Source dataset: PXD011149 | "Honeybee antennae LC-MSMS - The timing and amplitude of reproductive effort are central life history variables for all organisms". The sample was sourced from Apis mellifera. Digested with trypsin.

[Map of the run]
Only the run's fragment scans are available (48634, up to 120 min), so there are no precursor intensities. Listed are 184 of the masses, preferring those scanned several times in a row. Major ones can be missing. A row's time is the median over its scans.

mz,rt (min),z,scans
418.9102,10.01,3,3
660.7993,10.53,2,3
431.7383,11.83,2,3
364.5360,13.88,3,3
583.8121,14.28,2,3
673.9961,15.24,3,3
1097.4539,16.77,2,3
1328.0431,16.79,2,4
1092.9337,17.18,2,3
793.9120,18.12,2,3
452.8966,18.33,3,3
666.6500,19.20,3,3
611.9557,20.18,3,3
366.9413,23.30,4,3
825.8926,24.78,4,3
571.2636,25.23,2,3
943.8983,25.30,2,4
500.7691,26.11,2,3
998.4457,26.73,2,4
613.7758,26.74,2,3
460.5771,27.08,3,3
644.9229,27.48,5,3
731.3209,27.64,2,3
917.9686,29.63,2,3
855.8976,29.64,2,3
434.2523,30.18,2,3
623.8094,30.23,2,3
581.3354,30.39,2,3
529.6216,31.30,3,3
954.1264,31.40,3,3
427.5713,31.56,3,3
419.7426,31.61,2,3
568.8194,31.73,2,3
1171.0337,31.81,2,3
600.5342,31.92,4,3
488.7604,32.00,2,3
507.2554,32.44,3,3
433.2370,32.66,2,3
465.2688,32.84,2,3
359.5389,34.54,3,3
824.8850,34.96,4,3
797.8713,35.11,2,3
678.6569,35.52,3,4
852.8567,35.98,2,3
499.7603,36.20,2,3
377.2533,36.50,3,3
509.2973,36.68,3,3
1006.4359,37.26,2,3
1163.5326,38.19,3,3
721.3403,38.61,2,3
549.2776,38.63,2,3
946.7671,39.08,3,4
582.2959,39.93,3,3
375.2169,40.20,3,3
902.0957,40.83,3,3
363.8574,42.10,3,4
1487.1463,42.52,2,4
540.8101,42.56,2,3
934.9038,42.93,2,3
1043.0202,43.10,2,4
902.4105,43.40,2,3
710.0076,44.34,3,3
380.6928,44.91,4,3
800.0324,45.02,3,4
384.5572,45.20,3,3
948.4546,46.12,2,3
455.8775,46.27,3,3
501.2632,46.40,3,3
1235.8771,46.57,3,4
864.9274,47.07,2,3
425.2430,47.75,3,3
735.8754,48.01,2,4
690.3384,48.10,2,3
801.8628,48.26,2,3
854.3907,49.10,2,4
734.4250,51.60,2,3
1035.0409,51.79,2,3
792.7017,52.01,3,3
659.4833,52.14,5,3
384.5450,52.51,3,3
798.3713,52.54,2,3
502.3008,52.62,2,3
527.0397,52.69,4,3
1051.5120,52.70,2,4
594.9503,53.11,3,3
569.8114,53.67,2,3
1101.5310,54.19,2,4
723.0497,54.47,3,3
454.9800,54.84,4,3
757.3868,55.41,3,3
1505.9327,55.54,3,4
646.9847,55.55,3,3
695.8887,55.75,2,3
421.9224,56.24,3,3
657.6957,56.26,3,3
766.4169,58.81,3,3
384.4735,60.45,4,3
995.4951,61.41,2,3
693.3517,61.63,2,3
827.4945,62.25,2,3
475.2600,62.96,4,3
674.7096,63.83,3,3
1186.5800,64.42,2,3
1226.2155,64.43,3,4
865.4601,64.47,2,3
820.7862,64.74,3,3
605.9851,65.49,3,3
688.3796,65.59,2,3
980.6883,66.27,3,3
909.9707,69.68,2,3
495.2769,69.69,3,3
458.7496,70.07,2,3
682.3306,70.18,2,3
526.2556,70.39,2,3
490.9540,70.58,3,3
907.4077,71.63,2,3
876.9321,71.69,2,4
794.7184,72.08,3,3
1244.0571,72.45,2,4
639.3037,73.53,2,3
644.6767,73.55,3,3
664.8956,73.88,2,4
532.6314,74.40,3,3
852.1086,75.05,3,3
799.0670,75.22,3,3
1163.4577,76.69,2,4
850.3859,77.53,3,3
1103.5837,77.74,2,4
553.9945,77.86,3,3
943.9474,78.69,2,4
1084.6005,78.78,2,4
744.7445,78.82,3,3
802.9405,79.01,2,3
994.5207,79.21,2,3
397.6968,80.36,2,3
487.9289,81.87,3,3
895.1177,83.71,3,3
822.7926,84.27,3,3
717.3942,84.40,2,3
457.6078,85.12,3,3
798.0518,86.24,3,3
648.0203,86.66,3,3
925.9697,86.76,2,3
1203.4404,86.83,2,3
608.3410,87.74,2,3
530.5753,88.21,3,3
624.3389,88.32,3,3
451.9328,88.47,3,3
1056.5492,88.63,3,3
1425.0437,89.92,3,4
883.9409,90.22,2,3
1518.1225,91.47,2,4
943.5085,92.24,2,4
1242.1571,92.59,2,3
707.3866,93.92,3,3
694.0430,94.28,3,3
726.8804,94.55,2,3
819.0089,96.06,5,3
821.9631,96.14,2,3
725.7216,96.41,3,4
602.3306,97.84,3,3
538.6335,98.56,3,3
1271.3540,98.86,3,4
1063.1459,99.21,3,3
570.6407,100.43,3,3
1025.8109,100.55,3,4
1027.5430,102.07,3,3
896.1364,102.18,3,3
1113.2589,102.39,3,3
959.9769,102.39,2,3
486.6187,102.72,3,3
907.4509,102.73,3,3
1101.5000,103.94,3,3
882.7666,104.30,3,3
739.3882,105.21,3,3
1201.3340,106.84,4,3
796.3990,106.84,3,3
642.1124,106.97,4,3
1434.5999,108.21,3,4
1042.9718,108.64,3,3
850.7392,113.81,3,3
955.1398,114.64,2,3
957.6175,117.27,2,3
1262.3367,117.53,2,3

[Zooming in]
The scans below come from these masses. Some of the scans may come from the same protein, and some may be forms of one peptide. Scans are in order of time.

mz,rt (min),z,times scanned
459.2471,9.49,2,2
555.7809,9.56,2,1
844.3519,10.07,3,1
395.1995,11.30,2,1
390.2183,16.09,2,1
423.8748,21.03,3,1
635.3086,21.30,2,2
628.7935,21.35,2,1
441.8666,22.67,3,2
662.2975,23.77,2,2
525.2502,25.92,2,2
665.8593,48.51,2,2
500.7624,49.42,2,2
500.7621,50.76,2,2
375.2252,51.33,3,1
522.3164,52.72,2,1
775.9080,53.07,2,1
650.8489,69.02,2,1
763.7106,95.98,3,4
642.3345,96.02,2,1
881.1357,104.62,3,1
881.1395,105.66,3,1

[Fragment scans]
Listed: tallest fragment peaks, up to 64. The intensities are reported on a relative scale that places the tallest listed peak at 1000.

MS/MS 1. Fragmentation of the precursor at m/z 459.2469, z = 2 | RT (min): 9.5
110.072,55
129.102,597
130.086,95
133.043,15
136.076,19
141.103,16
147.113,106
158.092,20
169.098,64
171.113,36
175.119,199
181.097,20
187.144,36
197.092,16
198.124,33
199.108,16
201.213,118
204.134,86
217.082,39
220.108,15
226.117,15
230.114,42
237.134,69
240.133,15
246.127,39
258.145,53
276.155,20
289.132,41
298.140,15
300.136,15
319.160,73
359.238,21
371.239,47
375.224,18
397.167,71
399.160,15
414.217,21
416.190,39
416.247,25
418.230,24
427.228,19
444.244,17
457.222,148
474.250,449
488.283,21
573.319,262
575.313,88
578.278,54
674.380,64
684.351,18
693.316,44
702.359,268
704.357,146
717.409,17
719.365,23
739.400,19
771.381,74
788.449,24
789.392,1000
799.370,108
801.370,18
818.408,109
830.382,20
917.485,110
Interpretation: KSEVPAMR (prob. 0.99)
Assignments:
141.10 internal-PA-CO
158.09 y1-NH3
169.10 internal-PA
175.12 y1
198.12 b2-H2O
199.11 b2-NH3
217.08 internal-SE
289.13 y2-NH3
300.14 internal-PAM
416.25 a4
444.24 b4
457.22 y4-NH3
474.25 y4
573.32 y5
684.35 y6-H2O
702.36 y6
771.38 y7-H2O
789.39 y7
917.49 p

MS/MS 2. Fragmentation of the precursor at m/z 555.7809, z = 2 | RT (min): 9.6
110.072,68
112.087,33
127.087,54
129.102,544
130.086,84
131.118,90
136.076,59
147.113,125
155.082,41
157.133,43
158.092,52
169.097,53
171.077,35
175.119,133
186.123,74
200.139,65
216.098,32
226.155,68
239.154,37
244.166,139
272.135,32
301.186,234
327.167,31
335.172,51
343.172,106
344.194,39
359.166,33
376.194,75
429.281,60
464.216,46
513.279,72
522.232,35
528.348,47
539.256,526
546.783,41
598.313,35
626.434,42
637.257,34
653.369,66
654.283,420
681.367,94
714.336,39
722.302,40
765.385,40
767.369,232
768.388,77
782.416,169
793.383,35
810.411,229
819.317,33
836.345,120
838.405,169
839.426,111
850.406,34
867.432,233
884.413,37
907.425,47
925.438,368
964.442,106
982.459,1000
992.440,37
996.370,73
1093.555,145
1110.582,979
Interpretation: KGSAIDYSGGR (prob. 0.99)
Assignments:
112.09 imm R-NH3
136.08 imm Y
158.09 y1-NH3
169.10 b2-NH3
175.12 y1
186.12 b2
216.10 internal-GSA
272.14 y3-NH3
327.17 b4-NH3
344.19 b4
359.17 y4-NH3
376.19 y4
522.23 y5-NH3
539.26 y5
637.26 y6-NH3
654.28 y6
767.37 y7
838.41 y8
907.43 y9-H2O
925.44 y9
964.44 y10-H2O
982.46 y10

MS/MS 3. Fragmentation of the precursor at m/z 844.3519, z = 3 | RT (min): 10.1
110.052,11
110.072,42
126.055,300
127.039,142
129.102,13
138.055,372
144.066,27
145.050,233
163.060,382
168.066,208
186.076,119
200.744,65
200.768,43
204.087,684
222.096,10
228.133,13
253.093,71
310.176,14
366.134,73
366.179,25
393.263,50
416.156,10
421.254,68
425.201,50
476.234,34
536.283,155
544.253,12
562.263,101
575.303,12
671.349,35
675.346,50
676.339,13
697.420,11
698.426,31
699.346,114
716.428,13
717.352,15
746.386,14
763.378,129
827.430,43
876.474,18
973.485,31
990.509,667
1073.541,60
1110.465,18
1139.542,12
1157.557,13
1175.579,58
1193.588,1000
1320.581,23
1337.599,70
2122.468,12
Interpretation: N(+1540.53)LSTVEEAK (prob. 0.90)
Assignments:
129.10 y1-H2O
138.06 oxonium HexNAc fragment
144.07 oxonium HexNAc fragment
168.07 oxonium HexNAc-2H2O
186.08 oxonium HexNAc-H2O
204.09 oxonium HexNAc
228.13 b2
366.13 oxonium HexHexNAc
476.23 y4
575.30 y5
676.34 y6
763.38 y7
876.47 y8
990.51 Y0
1193.59 Y1

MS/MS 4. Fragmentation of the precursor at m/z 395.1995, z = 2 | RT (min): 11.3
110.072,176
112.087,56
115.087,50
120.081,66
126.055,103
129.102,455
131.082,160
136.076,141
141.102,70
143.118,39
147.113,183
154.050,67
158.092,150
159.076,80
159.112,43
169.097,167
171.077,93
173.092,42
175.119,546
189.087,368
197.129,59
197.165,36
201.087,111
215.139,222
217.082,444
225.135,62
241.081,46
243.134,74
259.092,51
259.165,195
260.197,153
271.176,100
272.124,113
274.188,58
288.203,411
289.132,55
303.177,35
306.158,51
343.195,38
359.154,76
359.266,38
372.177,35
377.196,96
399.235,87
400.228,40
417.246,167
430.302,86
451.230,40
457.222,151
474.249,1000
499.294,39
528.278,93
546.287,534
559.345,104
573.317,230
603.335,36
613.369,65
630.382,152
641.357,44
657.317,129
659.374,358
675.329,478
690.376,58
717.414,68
Compared with scan 1, this peptide measures about 128.09 Da lighter. The peaks in common include that scan's y1, y4 and y5.
Interpretation: SEVPAMR (prob. 0.90)
Assignments:
112.09 imm R-NH3
158.09 y1-NH3
175.12 y1
189.09 a2
217.08 b2
289.13 y2-NH3
306.16 y2
377.20 y3
457.22 y4-NH3
474.25 y4
573.32 y5
Likely co-fragmented peptide: ASAEAVLK/2 at m/z 394.73, with y1 147.11, b2 159.08, y2 260.20, b4 359.15, y3 359.27, y4 430.30, y5 559.35, y6 630.38, y7 717.41

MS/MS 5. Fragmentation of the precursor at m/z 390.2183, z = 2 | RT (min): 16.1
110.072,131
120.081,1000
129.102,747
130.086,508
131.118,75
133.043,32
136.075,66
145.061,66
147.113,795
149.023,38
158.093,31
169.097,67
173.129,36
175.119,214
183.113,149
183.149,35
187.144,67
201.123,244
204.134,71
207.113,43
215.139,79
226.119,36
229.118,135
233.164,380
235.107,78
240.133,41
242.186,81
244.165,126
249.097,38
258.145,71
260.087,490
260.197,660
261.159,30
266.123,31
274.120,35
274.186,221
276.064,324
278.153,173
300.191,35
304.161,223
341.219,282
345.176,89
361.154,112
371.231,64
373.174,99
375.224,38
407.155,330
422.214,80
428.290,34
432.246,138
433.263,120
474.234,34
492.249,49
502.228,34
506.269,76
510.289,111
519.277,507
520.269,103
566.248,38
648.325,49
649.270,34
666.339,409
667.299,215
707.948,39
Interpretation: IFSGDIK (prob. 0.98)
Assignments:
120.08 imm F
129.10 y1-H2O
130.09 y1-NH3
145.06 internal-SG
147.11 y1
201.12 internal-DI-CO
207.11 internal-FS-CO
229.12 internal-DI
233.16 a2
235.11 internal-FS
242.19 y2-H2O
260.09 internal-SGD
260.20 y2
261.16 b2
373.17 internal-SGDI
375.22 y3
407.16 internal-FSGD
432.25 y4
502.23 b5-H2O
519.28 y5
666.34 y6

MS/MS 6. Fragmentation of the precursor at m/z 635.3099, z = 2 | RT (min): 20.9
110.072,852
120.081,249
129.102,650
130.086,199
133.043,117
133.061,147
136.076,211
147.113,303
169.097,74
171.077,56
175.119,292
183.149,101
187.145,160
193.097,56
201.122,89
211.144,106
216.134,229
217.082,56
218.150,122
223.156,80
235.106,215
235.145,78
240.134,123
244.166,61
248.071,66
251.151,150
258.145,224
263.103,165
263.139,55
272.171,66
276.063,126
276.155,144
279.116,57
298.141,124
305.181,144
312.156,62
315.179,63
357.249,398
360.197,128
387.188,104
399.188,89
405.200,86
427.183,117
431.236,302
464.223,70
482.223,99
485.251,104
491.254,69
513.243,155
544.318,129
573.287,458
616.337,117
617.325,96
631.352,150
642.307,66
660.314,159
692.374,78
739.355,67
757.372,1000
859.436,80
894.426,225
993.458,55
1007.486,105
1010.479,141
Interpretation: DFLHPSPAEEK (prob. 0.99)
Assignments:
110.07 imm H
120.08 imm F
129.10 y1-H2O
130.09 y1-NH3
147.11 y1
169.10 internal-PA
223.16 internal-LH-CO
235.11 a2
251.15 internal-LH
258.15 y2-H2O
263.10 b2
276.16 y2
298.14 internal-PAE
387.19 y3-H2O
405.20 y3
427.18 internal-PAEE
482.22 internal-PSPAE
485.25 a4
513.24 b4
573.29 y5
642.31 y6-H2O
660.31 y6
739.36 y7-H2O
757.37 y7
894.43 y8
Likely co-fragmented peptide: DC(+57.02)FTC(+57.02)SNC(+57.02)NNSLAGQR/3 at m/z 635.26, with y1 175.12, b2 276.06, y3 360.20, y4 431.24, y5 544.32, y6 631.35, y8 859.44

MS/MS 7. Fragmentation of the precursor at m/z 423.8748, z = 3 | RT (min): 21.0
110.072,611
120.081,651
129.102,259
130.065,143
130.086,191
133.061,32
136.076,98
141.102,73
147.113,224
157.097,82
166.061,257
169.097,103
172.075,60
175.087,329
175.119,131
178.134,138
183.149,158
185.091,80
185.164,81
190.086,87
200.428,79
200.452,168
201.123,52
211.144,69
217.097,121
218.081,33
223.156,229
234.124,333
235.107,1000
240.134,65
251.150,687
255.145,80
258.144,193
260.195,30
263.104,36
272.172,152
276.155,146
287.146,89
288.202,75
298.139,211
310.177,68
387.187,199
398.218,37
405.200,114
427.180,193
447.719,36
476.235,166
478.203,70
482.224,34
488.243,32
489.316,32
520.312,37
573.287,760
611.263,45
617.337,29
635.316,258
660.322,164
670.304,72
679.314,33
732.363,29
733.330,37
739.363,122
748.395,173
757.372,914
The same neutral mass as scan 6, in a different charge state and at about the same time. Recurring here: that scan's b2, y1, y2, y3, y5, y6 and y7.
Interpretation: DFLHPSPAEEK (prob. 0.99)
Assignments:
110.07 imm H
120.08 imm F
129.10 y1-H2O
130.09 y1-NH3
141.10 internal-PA-CO
147.11 y1
157.10 internal-PS-CO
169.10 internal-PA
185.09 internal-PS
223.16 internal-LH-CO
235.11 a2
251.15 internal-LH
258.14 y2-H2O
263.10 b2
276.16 y2
287.15 y5 2+
298.14 internal-PAE
387.19 y3-H2O
398.22 internal-FLH
405.20 y3
427.18 internal-PAEE
447.72 y8 2+
476.24 y4
482.22 internal-PSPAE
573.29 y5
611.26 internal-PSPAEE
660.32 y6
679.31 b6-H2O
739.36 y7-H2O
757.37 y7

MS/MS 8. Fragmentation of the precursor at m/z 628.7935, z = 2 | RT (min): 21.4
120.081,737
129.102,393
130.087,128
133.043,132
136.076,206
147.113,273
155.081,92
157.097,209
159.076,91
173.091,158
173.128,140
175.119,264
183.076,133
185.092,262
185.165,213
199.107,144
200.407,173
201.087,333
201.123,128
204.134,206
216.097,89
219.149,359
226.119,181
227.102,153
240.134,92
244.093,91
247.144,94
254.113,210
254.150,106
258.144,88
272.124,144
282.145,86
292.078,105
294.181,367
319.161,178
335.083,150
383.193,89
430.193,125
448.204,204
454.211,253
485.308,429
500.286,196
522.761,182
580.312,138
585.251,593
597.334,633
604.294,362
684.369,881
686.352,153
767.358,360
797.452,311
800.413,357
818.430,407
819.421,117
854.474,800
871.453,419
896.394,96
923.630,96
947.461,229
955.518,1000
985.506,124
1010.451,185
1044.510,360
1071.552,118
Interpretation: VFNEYGVEDGK (prob. 0.99)
Assignments:
120.08 imm F
129.10 y1-H2O
130.09 y1-NH3
136.08 imm Y
147.11 y1
204.13 y2
219.15 a2
247.14 b2
319.16 y3
430.19 y4-H2O
448.20 y4
604.29 y6
767.36 y7
896.39 y8
1010.45 y9

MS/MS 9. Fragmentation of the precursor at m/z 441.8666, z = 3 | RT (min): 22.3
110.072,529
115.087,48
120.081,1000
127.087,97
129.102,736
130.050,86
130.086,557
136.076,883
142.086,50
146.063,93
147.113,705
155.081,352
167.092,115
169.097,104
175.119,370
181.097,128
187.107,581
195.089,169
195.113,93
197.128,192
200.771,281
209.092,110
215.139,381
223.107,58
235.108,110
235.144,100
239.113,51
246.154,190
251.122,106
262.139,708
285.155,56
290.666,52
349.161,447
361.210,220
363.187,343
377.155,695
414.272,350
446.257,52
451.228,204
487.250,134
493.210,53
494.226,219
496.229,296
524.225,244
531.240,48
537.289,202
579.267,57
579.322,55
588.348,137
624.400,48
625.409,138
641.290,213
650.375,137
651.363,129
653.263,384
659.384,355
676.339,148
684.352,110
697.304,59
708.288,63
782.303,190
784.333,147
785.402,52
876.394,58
Interpretation: EAGHFEEYVDK (prob. 0.90)
Assignments:
110.07 imm H
120.08 imm F
129.10 y1-H2O
130.09 y1-NH3
136.08 imm Y
147.11 y1
167.09 internal-GH-CO
195.09 internal-GH
262.14 y2
361.21 y3
377.16 b4-H2O
524.23 b5-H2O
653.26 b6-H2O
782.30 b7-H2O

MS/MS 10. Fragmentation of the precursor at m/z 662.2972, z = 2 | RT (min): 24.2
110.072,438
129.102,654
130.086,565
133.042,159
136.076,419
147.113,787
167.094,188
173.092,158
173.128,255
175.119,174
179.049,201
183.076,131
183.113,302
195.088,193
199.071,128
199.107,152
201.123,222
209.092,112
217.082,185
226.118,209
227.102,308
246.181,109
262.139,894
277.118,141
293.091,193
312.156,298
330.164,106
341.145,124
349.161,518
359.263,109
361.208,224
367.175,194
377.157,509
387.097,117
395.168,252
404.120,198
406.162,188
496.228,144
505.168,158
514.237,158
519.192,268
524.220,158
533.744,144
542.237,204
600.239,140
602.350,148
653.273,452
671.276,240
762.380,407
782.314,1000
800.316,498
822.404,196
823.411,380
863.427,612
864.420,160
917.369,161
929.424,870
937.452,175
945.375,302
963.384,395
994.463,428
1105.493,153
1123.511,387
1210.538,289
The same neutral mass as scan 9, in a different charge state, but 2 min later. Shared peaks include scan 9's y1, y2 and y3.
Interpretation: EAGHFEEYVDK (prob. 0.99)
Assignments:
110.07 imm H
129.10 y1-H2O
130.09 y1-NH3
136.08 imm Y
147.11 y1
167.09 internal-GH-CO
173.09 a2
183.08 b2-H2O
195.09 internal-GH
262.14 y2
277.12 internal-FE
361.21 y3
367.18 a4
377.16 b4-H2O
395.17 b4
406.16 internal-FEE
514.24 a5
524.22 b5-H2O
533.74 y8 2+
542.24 b5
653.27 b6-H2O
671.28 b6
782.31 b7-H2O
800.32 b7
929.42 y7
945.38 b8-H2O
963.38 b8
1105.49 y9-H2O
1123.51 y9
Likely co-fragmented peptide: LSEMTC(+57.02)NELVK/2 at m/z 662.32, with b2 201.12, y2 246.18, b3 330.16, y3 359.26, y5 602.35, y6 762.38, y7 863.43, y8 994.46, y10 1210.54

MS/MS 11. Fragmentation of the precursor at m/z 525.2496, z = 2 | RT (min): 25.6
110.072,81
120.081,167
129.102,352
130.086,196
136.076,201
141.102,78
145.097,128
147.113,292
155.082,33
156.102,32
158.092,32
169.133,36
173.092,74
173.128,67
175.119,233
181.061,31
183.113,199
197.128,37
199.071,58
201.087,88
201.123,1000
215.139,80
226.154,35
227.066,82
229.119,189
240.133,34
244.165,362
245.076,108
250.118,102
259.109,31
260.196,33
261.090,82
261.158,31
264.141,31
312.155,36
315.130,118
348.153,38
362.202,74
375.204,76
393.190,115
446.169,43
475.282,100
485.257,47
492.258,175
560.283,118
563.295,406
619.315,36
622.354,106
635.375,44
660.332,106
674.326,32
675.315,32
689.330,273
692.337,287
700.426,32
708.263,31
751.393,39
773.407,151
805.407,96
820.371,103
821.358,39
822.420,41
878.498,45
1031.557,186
Interpretation: EDIEAVMSR (prob. 0.99)
Assignments:
158.09 y1-NH3
175.12 y1
227.07 b2-H2O
245.08 b2
393.19 y3
492.26 y4
563.30 y5
674.33 y6-H2O
675.32 y6-NH3
692.34 y6
Likely co-fragmented peptide: EVAEFLNTK/2 at m/z 525.78, with y1 147.11, b2 229.12, y3 362.20, y4 475.28, y5 622.35, y6 751.39

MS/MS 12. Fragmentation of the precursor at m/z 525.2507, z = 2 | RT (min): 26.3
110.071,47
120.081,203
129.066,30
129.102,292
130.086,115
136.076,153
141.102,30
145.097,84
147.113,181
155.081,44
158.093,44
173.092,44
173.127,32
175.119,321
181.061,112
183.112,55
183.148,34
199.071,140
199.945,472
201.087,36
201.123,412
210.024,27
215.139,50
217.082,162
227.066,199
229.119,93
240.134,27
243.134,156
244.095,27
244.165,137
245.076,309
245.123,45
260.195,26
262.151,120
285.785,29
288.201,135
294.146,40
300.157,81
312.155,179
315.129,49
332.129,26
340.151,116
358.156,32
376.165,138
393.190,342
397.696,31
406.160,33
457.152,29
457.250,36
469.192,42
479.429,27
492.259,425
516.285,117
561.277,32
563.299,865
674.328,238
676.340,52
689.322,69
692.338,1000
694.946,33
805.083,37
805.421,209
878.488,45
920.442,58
Same precursor as scan 11. The peaks in common include that scan's b2, y1, y3, y4, y5 and y6.
Interpretation: EDIEAVMSR (prob. 0.99)
Assignments:
158.09 y1-NH3
173.09 internal-EA-CO
175.12 y1
201.09 internal-EA
201.12 internal-DI-CO
215.14 internal-IE-CO
217.08 a2
227.07 b2-H2O
229.12 internal-DI
243.13 internal-IE
245.08 b2
245.12 y2-NH3
262.15 y2
300.16 internal-EAV
340.15 b3-H2O
358.16 b3
376.17 y3-NH3
393.19 y3
469.19 b4-H2O
492.26 y4
563.30 y5
674.33 y6-H2O
692.34 y6
805.42 y7
920.44 y8

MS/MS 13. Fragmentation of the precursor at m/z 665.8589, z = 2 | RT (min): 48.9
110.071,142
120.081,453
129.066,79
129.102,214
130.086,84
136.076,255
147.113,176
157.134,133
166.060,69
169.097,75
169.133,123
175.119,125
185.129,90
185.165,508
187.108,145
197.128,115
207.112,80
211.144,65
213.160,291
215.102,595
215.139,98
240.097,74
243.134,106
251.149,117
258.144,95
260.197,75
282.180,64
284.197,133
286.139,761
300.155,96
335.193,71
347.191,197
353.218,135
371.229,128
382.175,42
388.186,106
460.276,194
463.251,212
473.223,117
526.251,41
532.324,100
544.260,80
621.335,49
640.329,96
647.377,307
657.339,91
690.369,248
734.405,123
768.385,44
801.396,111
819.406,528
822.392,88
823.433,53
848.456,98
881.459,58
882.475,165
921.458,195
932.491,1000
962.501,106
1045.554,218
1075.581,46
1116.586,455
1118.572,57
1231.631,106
Interpretation: VDAIIETELAEK (prob. 0.99)
Assignments:
129.10 y1-H2O
130.09 y1-NH3
147.11 y1
187.11 a2
215.10 b2
258.14 a3
286.14 b3
300.16 internal-DAI
347.19 y3
460.28 y4
473.22 internal-IETE
657.34 p-NH3 2+
690.37 y6
801.40 y7-H2O
819.41 y7
932.49 y8
1231.63 y11
Likely co-fragmented peptide: VIAYFATVGASTK/2 at m/z 664.37, with b2 213.16, b3 284.20, y3 335.19, y5 463.25, y8 734.41

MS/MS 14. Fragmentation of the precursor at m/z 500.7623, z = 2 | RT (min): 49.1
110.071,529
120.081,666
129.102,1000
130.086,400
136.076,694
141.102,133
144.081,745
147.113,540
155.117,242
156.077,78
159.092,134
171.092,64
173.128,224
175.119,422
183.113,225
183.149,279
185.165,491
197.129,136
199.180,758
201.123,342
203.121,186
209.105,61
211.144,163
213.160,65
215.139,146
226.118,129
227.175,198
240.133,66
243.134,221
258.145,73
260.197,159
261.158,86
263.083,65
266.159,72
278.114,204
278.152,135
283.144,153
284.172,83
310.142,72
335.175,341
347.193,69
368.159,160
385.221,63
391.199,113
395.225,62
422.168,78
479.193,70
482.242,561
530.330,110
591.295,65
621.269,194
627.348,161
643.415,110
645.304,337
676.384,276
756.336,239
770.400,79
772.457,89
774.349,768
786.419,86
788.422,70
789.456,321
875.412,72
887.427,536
Interpretation: ILEYFGMK (prob. 0.99)
Assignments:
120.08 imm F
129.10 y1-H2O
130.09 y1-NH3
136.08 imm Y
147.11 y1
199.18 a2
227.18 b2
278.15 y2
335.18 y3
368.16 internal-YFG
482.24 y4
645.30 y5
756.34 y6-H2O
774.35 y6
887.43 y7

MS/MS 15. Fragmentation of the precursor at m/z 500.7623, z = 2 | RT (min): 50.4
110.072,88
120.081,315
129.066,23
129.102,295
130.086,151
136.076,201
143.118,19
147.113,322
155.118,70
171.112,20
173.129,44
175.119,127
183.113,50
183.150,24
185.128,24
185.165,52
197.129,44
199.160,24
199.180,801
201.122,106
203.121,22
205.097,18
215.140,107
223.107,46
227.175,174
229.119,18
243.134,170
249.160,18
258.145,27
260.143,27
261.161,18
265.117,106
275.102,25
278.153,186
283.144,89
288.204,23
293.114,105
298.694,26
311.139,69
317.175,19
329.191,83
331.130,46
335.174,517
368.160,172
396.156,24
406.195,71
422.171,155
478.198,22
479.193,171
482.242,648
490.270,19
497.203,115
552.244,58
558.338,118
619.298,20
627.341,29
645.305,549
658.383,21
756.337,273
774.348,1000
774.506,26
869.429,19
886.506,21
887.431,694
The same precursor as scan 14. Shared peaks include scan 14's b2, y1, y2, y3, y4, y5, y6 and y7.
Interpretation: ILEYFGMK (prob. 0.99)
Assignments:
120.08 imm F
129.10 y1-H2O
130.09 y1-NH3
136.08 imm Y
147.11 y1
199.18 a2
205.10 internal-FG
215.14 internal-LE-CO
227.18 b2
243.13 internal-LE
260.14 y2-H2O
265.12 internal-EY-CO
275.10 internal-EY-H2O
278.15 y2
283.14 internal-YF-CO
293.11 internal-EY
311.14 internal-YF
335.17 y3
368.16 internal-YFG
406.20 internal-LEY
482.24 y4
497.20 internal-EYFG
645.31 y5
756.34 y6-H2O
774.35 y6
869.43 y7-H2O
887.43 y7

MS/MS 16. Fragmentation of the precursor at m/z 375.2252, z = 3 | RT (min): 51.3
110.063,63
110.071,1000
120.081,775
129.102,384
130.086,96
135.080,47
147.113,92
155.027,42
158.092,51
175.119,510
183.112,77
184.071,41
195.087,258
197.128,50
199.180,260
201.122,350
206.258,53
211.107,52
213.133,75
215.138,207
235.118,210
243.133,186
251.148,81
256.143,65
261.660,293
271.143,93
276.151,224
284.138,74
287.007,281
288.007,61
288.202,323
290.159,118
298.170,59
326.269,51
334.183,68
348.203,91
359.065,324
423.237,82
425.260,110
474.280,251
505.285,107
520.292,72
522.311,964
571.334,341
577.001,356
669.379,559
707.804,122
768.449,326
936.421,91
Interpretation: LLEVFPHIR (prob. 0.99)
Assignments:
110.07 imm H
120.08 imm F
158.09 y1-NH3
175.12 y1
199.18 a2
213.13 y3 2+
215.14 internal-LE-CO
235.12 internal-PH
243.13 internal-LE
251.15 internal-HI
261.66 y4 2+
288.20 y2
348.20 internal-PHI
425.26 y3
505.29 y4-NH3
522.31 y4
669.38 y5
768.45 y6

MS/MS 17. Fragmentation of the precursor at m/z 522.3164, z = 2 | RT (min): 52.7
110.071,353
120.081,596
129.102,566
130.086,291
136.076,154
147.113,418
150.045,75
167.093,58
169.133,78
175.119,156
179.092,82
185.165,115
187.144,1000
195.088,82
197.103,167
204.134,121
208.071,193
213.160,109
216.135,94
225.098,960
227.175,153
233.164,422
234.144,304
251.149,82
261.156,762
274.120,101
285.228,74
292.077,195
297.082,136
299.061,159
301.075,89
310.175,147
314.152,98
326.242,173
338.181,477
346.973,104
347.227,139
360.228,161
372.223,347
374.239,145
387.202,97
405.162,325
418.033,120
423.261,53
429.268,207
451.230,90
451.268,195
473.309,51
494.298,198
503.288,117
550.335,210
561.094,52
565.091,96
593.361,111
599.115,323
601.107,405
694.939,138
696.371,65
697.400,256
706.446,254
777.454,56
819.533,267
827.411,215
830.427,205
Interpretation: SHLLVFLSK (prob. 0.99)
Assignments:
110.07 imm H
120.08 imm F
129.10 y1-H2O
130.09 y1-NH3
147.11 y1
197.10 a2
216.14 y2-H2O
225.10 b2
234.14 y2
326.24 internal-LLV
338.18 b3
347.23 y3
360.23 internal-LVF
451.27 b4
473.31 internal-LLVF
494.30 y4
550.34 b5
593.36 y5
697.40 b6
706.45 y6
819.53 y7

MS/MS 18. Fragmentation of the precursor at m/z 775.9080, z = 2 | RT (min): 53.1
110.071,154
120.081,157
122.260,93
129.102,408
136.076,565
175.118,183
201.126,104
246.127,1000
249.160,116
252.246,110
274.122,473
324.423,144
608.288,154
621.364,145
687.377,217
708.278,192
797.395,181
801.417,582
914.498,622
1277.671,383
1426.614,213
Interpretation: C(+57.02)IYSLLNSPSAAVR (prob. 0.90)
Assignments:
136.08 imm Y
175.12 y1
246.13 a2
274.12 b2
687.38 y7
801.42 y8
914.50 y9
1277.67 y12

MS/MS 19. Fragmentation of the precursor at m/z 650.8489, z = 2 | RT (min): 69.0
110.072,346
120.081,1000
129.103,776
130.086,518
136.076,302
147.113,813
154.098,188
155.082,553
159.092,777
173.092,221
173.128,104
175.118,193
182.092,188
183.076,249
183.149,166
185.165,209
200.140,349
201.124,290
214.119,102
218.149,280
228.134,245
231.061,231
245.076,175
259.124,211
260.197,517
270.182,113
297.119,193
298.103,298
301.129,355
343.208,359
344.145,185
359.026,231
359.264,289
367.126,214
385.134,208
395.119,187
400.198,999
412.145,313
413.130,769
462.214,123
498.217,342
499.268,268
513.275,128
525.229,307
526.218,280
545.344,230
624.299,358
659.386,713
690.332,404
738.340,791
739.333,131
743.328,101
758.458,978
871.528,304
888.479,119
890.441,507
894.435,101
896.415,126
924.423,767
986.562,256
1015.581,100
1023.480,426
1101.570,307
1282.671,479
Interpretation: QADDIVNWVIK (prob. 0.99)
Assignments:
129.10 y1-H2O
130.09 y1-NH3
147.11 y1
159.09 imm W
182.09 b2-H2O
183.08 b2-NH3
214.12 internal-VN
231.06 internal-DD
260.20 y2
297.12 b3-H2O
298.10 b3-NH3
301.13 internal-NW
344.15 internal-DDI
359.26 y3
400.20 internal-VNW
412.15 b4-H2O
413.13 b4-NH3
499.27 internal-VNWV
525.23 b5-H2O
526.22 b5-NH3
545.34 y4
624.30 b6-H2O
659.39 y5
738.34 b7-H2O
739.33 b7-NH3
758.46 y6
871.53 y7
924.42 b8-H2O
986.56 y8
1023.48 b9-H2O

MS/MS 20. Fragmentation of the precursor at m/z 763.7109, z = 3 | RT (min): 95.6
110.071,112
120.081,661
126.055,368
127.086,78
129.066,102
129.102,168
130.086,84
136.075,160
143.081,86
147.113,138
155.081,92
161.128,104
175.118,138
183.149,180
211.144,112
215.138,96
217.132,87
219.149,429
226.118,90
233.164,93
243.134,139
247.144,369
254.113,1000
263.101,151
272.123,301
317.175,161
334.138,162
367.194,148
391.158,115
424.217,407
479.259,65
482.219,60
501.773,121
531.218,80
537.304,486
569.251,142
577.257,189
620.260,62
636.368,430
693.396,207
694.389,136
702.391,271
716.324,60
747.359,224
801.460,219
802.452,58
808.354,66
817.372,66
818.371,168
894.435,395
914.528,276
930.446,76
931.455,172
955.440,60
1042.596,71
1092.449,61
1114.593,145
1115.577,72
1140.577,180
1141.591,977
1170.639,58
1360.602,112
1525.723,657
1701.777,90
Interpretation: VFLEVGNAVDDHVFGISNNDK (prob. 0.90)
Assignments:
110.07 imm H
120.08 imm F
129.10 y1-H2O
130.09 y1-NH3
147.11 y1
219.15 a2
247.14 b2
577.26 y5
747.36 y7
894.44 y8
1360.60 y12
1525.72 b14-NH3
1701.78 y16

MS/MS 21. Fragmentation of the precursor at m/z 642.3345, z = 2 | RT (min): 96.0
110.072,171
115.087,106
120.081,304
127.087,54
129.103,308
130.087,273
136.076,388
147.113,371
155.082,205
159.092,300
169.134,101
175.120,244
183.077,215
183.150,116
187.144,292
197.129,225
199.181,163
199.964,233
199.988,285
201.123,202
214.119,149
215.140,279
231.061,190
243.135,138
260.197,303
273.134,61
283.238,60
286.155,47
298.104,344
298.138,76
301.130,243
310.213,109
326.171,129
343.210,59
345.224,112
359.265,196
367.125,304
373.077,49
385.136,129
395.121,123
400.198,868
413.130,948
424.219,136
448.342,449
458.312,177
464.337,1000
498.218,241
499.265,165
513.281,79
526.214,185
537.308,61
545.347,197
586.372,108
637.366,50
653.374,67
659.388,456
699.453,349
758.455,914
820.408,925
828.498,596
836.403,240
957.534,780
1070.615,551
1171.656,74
Relative to scan 19, this peptide measures about 17.03 Da lighter. Shared peaks include scan 19's y1, y2, y3, y4, y5 and y6.
Interpretation: (-17.03)-QADDIVNWVIK (prob. 0.99)
Assignments:
129.10 y1-H2O
130.09 y1-NH3
147.11 y1
155.08 a2
159.09 imm W
183.08 b2
260.20 y2
298.10 b3
359.27 y3
385.14 a4
395.12 b4-H2O
400.20 internal-VNW
413.13 b4
498.22 a5
499.27 internal-VNWV
513.28 internal-IVNW
526.21 b5
545.35 y4
659.39 y5
758.46 y6

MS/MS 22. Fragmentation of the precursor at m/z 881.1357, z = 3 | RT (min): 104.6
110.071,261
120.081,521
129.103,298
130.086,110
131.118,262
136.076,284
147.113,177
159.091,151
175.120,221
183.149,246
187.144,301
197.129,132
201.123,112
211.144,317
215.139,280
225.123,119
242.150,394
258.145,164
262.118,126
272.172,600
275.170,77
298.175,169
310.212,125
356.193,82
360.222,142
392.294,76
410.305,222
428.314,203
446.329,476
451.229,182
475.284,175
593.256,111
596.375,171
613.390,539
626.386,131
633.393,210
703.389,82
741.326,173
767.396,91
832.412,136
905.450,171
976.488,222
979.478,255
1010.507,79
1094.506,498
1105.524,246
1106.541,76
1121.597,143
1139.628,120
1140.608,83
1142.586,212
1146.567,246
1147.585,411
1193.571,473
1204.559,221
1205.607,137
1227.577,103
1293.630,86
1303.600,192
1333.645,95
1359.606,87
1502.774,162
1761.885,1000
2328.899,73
Interpretation: LQNFISVHSLPLVVDFNQDTVQK (prob. 0.99)
Assignments:
110.07 imm H
120.08 imm F
129.10 y1-H2O
130.09 y1-NH3
147.11 y1
225.12 b2-NH3
242.15 b2
258.15 y2-NH3
275.17 y2
298.18 internal-SLP
310.21 internal-PLV
356.19 b3
475.28 y4
832.41 y7
979.48 y8
1094.51 y9
1121.60 b10-H2O
1139.63 b10
1193.57 y10
1502.77 y13

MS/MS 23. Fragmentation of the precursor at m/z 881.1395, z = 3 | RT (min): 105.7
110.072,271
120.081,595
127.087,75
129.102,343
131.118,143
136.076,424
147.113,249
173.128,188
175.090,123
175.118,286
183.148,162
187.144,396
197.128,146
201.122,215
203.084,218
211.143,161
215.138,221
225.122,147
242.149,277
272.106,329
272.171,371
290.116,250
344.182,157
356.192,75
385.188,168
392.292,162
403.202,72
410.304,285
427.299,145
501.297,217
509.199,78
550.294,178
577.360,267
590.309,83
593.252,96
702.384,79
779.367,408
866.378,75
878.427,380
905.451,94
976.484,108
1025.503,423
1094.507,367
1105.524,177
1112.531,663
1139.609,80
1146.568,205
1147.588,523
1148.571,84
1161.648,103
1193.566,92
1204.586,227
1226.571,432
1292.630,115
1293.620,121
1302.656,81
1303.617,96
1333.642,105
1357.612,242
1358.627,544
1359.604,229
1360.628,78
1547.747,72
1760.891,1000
The same precursor as scan 22. The peaks in common include that scan's b2, b3, b10, y1, y9 and y10.
Interpretation: LQNFISVHSLPLVVDFNQDTVQK (prob. 0.90)
Assignments:
110.07 imm H
120.08 imm F
129.10 y1-H2O
147.11 y1
225.12 b2-NH3
242.15 b2
356.19 b3
590.31 y5
1094.51 y9
1139.61 b10
1193.57 y10
1292.63 y11

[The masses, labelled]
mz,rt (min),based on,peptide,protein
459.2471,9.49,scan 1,KSEVPAMR,Protein disulfide-isomerase (A0A7M7SQD3)
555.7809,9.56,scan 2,KGSAIDYSGGR,Protein disulfide-isomerase (A0A7M7SQD3)
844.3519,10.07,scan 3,N(+1540.53)LSTVEEAK,Protein disulfide-isomerase (A0A7M7SQD3)
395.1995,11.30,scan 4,SEVPAMR,Protein disulfide-isomerase (A0A7M7SQD3)
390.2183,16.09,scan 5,IFSGDIK,Protein disulfide-isomerase (A0A7M7SQD3)
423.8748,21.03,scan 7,DFLHPSPAEEK,40S ribosomal protein S27 (A0A7M7IEV7)
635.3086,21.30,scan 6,DFLHPSPAEEK,40S ribosomal protein S27 (A0A7M7IEV7)
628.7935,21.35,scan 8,VFNEYGVEDGK,Protein disulfide-isomerase (A0A7M7SQD3)
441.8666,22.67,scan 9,EAGHFEEYVDK,Protein disulfide-isomerase (A0A7M7SQD3)
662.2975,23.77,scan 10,EAGHFEEYVDK,Protein disulfide-isomerase (A0A7M7SQD3)
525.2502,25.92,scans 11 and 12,EDIEAVMSR,Coatomer subunit beta (A0A7M7MM85)
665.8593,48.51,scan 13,VDAIIETELAEK,Protein disulfide-isomerase (A0A7M7SQD3)
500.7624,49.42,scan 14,ILEYFGMK,Protein disulfide-isomerase (A0A7M7SQD3)
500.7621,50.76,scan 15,ILEYFGMK,Protein disulfide-isomerase (A0A7M7SQD3)
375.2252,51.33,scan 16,LLEVFPHIR,Coatomer subunit beta (A0A7M7MM85)
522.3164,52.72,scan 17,SHLLVFLSK,Protein disulfide-isomerase (A0A7M7SQD3)
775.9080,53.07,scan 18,C(+57.02)IYSLLNSPSAAVR,Coatomer subunit beta (A0A7M7MM85)
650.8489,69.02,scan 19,QADDIVNWVIK,Protein disulfide-isomerase (A0A7M7SQD3)
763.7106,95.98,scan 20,VFLEVGNAVDDHVFGISNNDK,Protein disulfide-isomerase (A0A7M7SQD3)
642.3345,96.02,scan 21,(-17.03)-QADDIVNWVIK,Protein disulfide-isomerase (A0A7M7SQD3)
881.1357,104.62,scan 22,LQNFISVHSLPLVVDFNQDTVQK,Protein disulfide-isomerase (A0A7M7SQD3)
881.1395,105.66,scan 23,LQNFISVHSLPLVVDFNQDTVQK,Protein disulfide-isomerase (A0A7M7SQD3)

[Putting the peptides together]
- Scans 1, 2, 3, 4, 5, 8, 9, 10, 13, 14, 15, 17, 19, 20, 21, 22 and 23: 13 peptides of Protein disulfide-isomerase (LOC551435, A0A7M7SQD3). These scans cover residues 83-94, 108-129, 137-145, 169-200, 223-272 and 299-314 of its 495 residues.
- Scans 11, 12, 16 and 18: 3 peptides of Coatomer subunit beta (LOC725057, A0A7M7MM85). These scans cover residues 249-262, 442-450 and 470-478 of its 957 residues.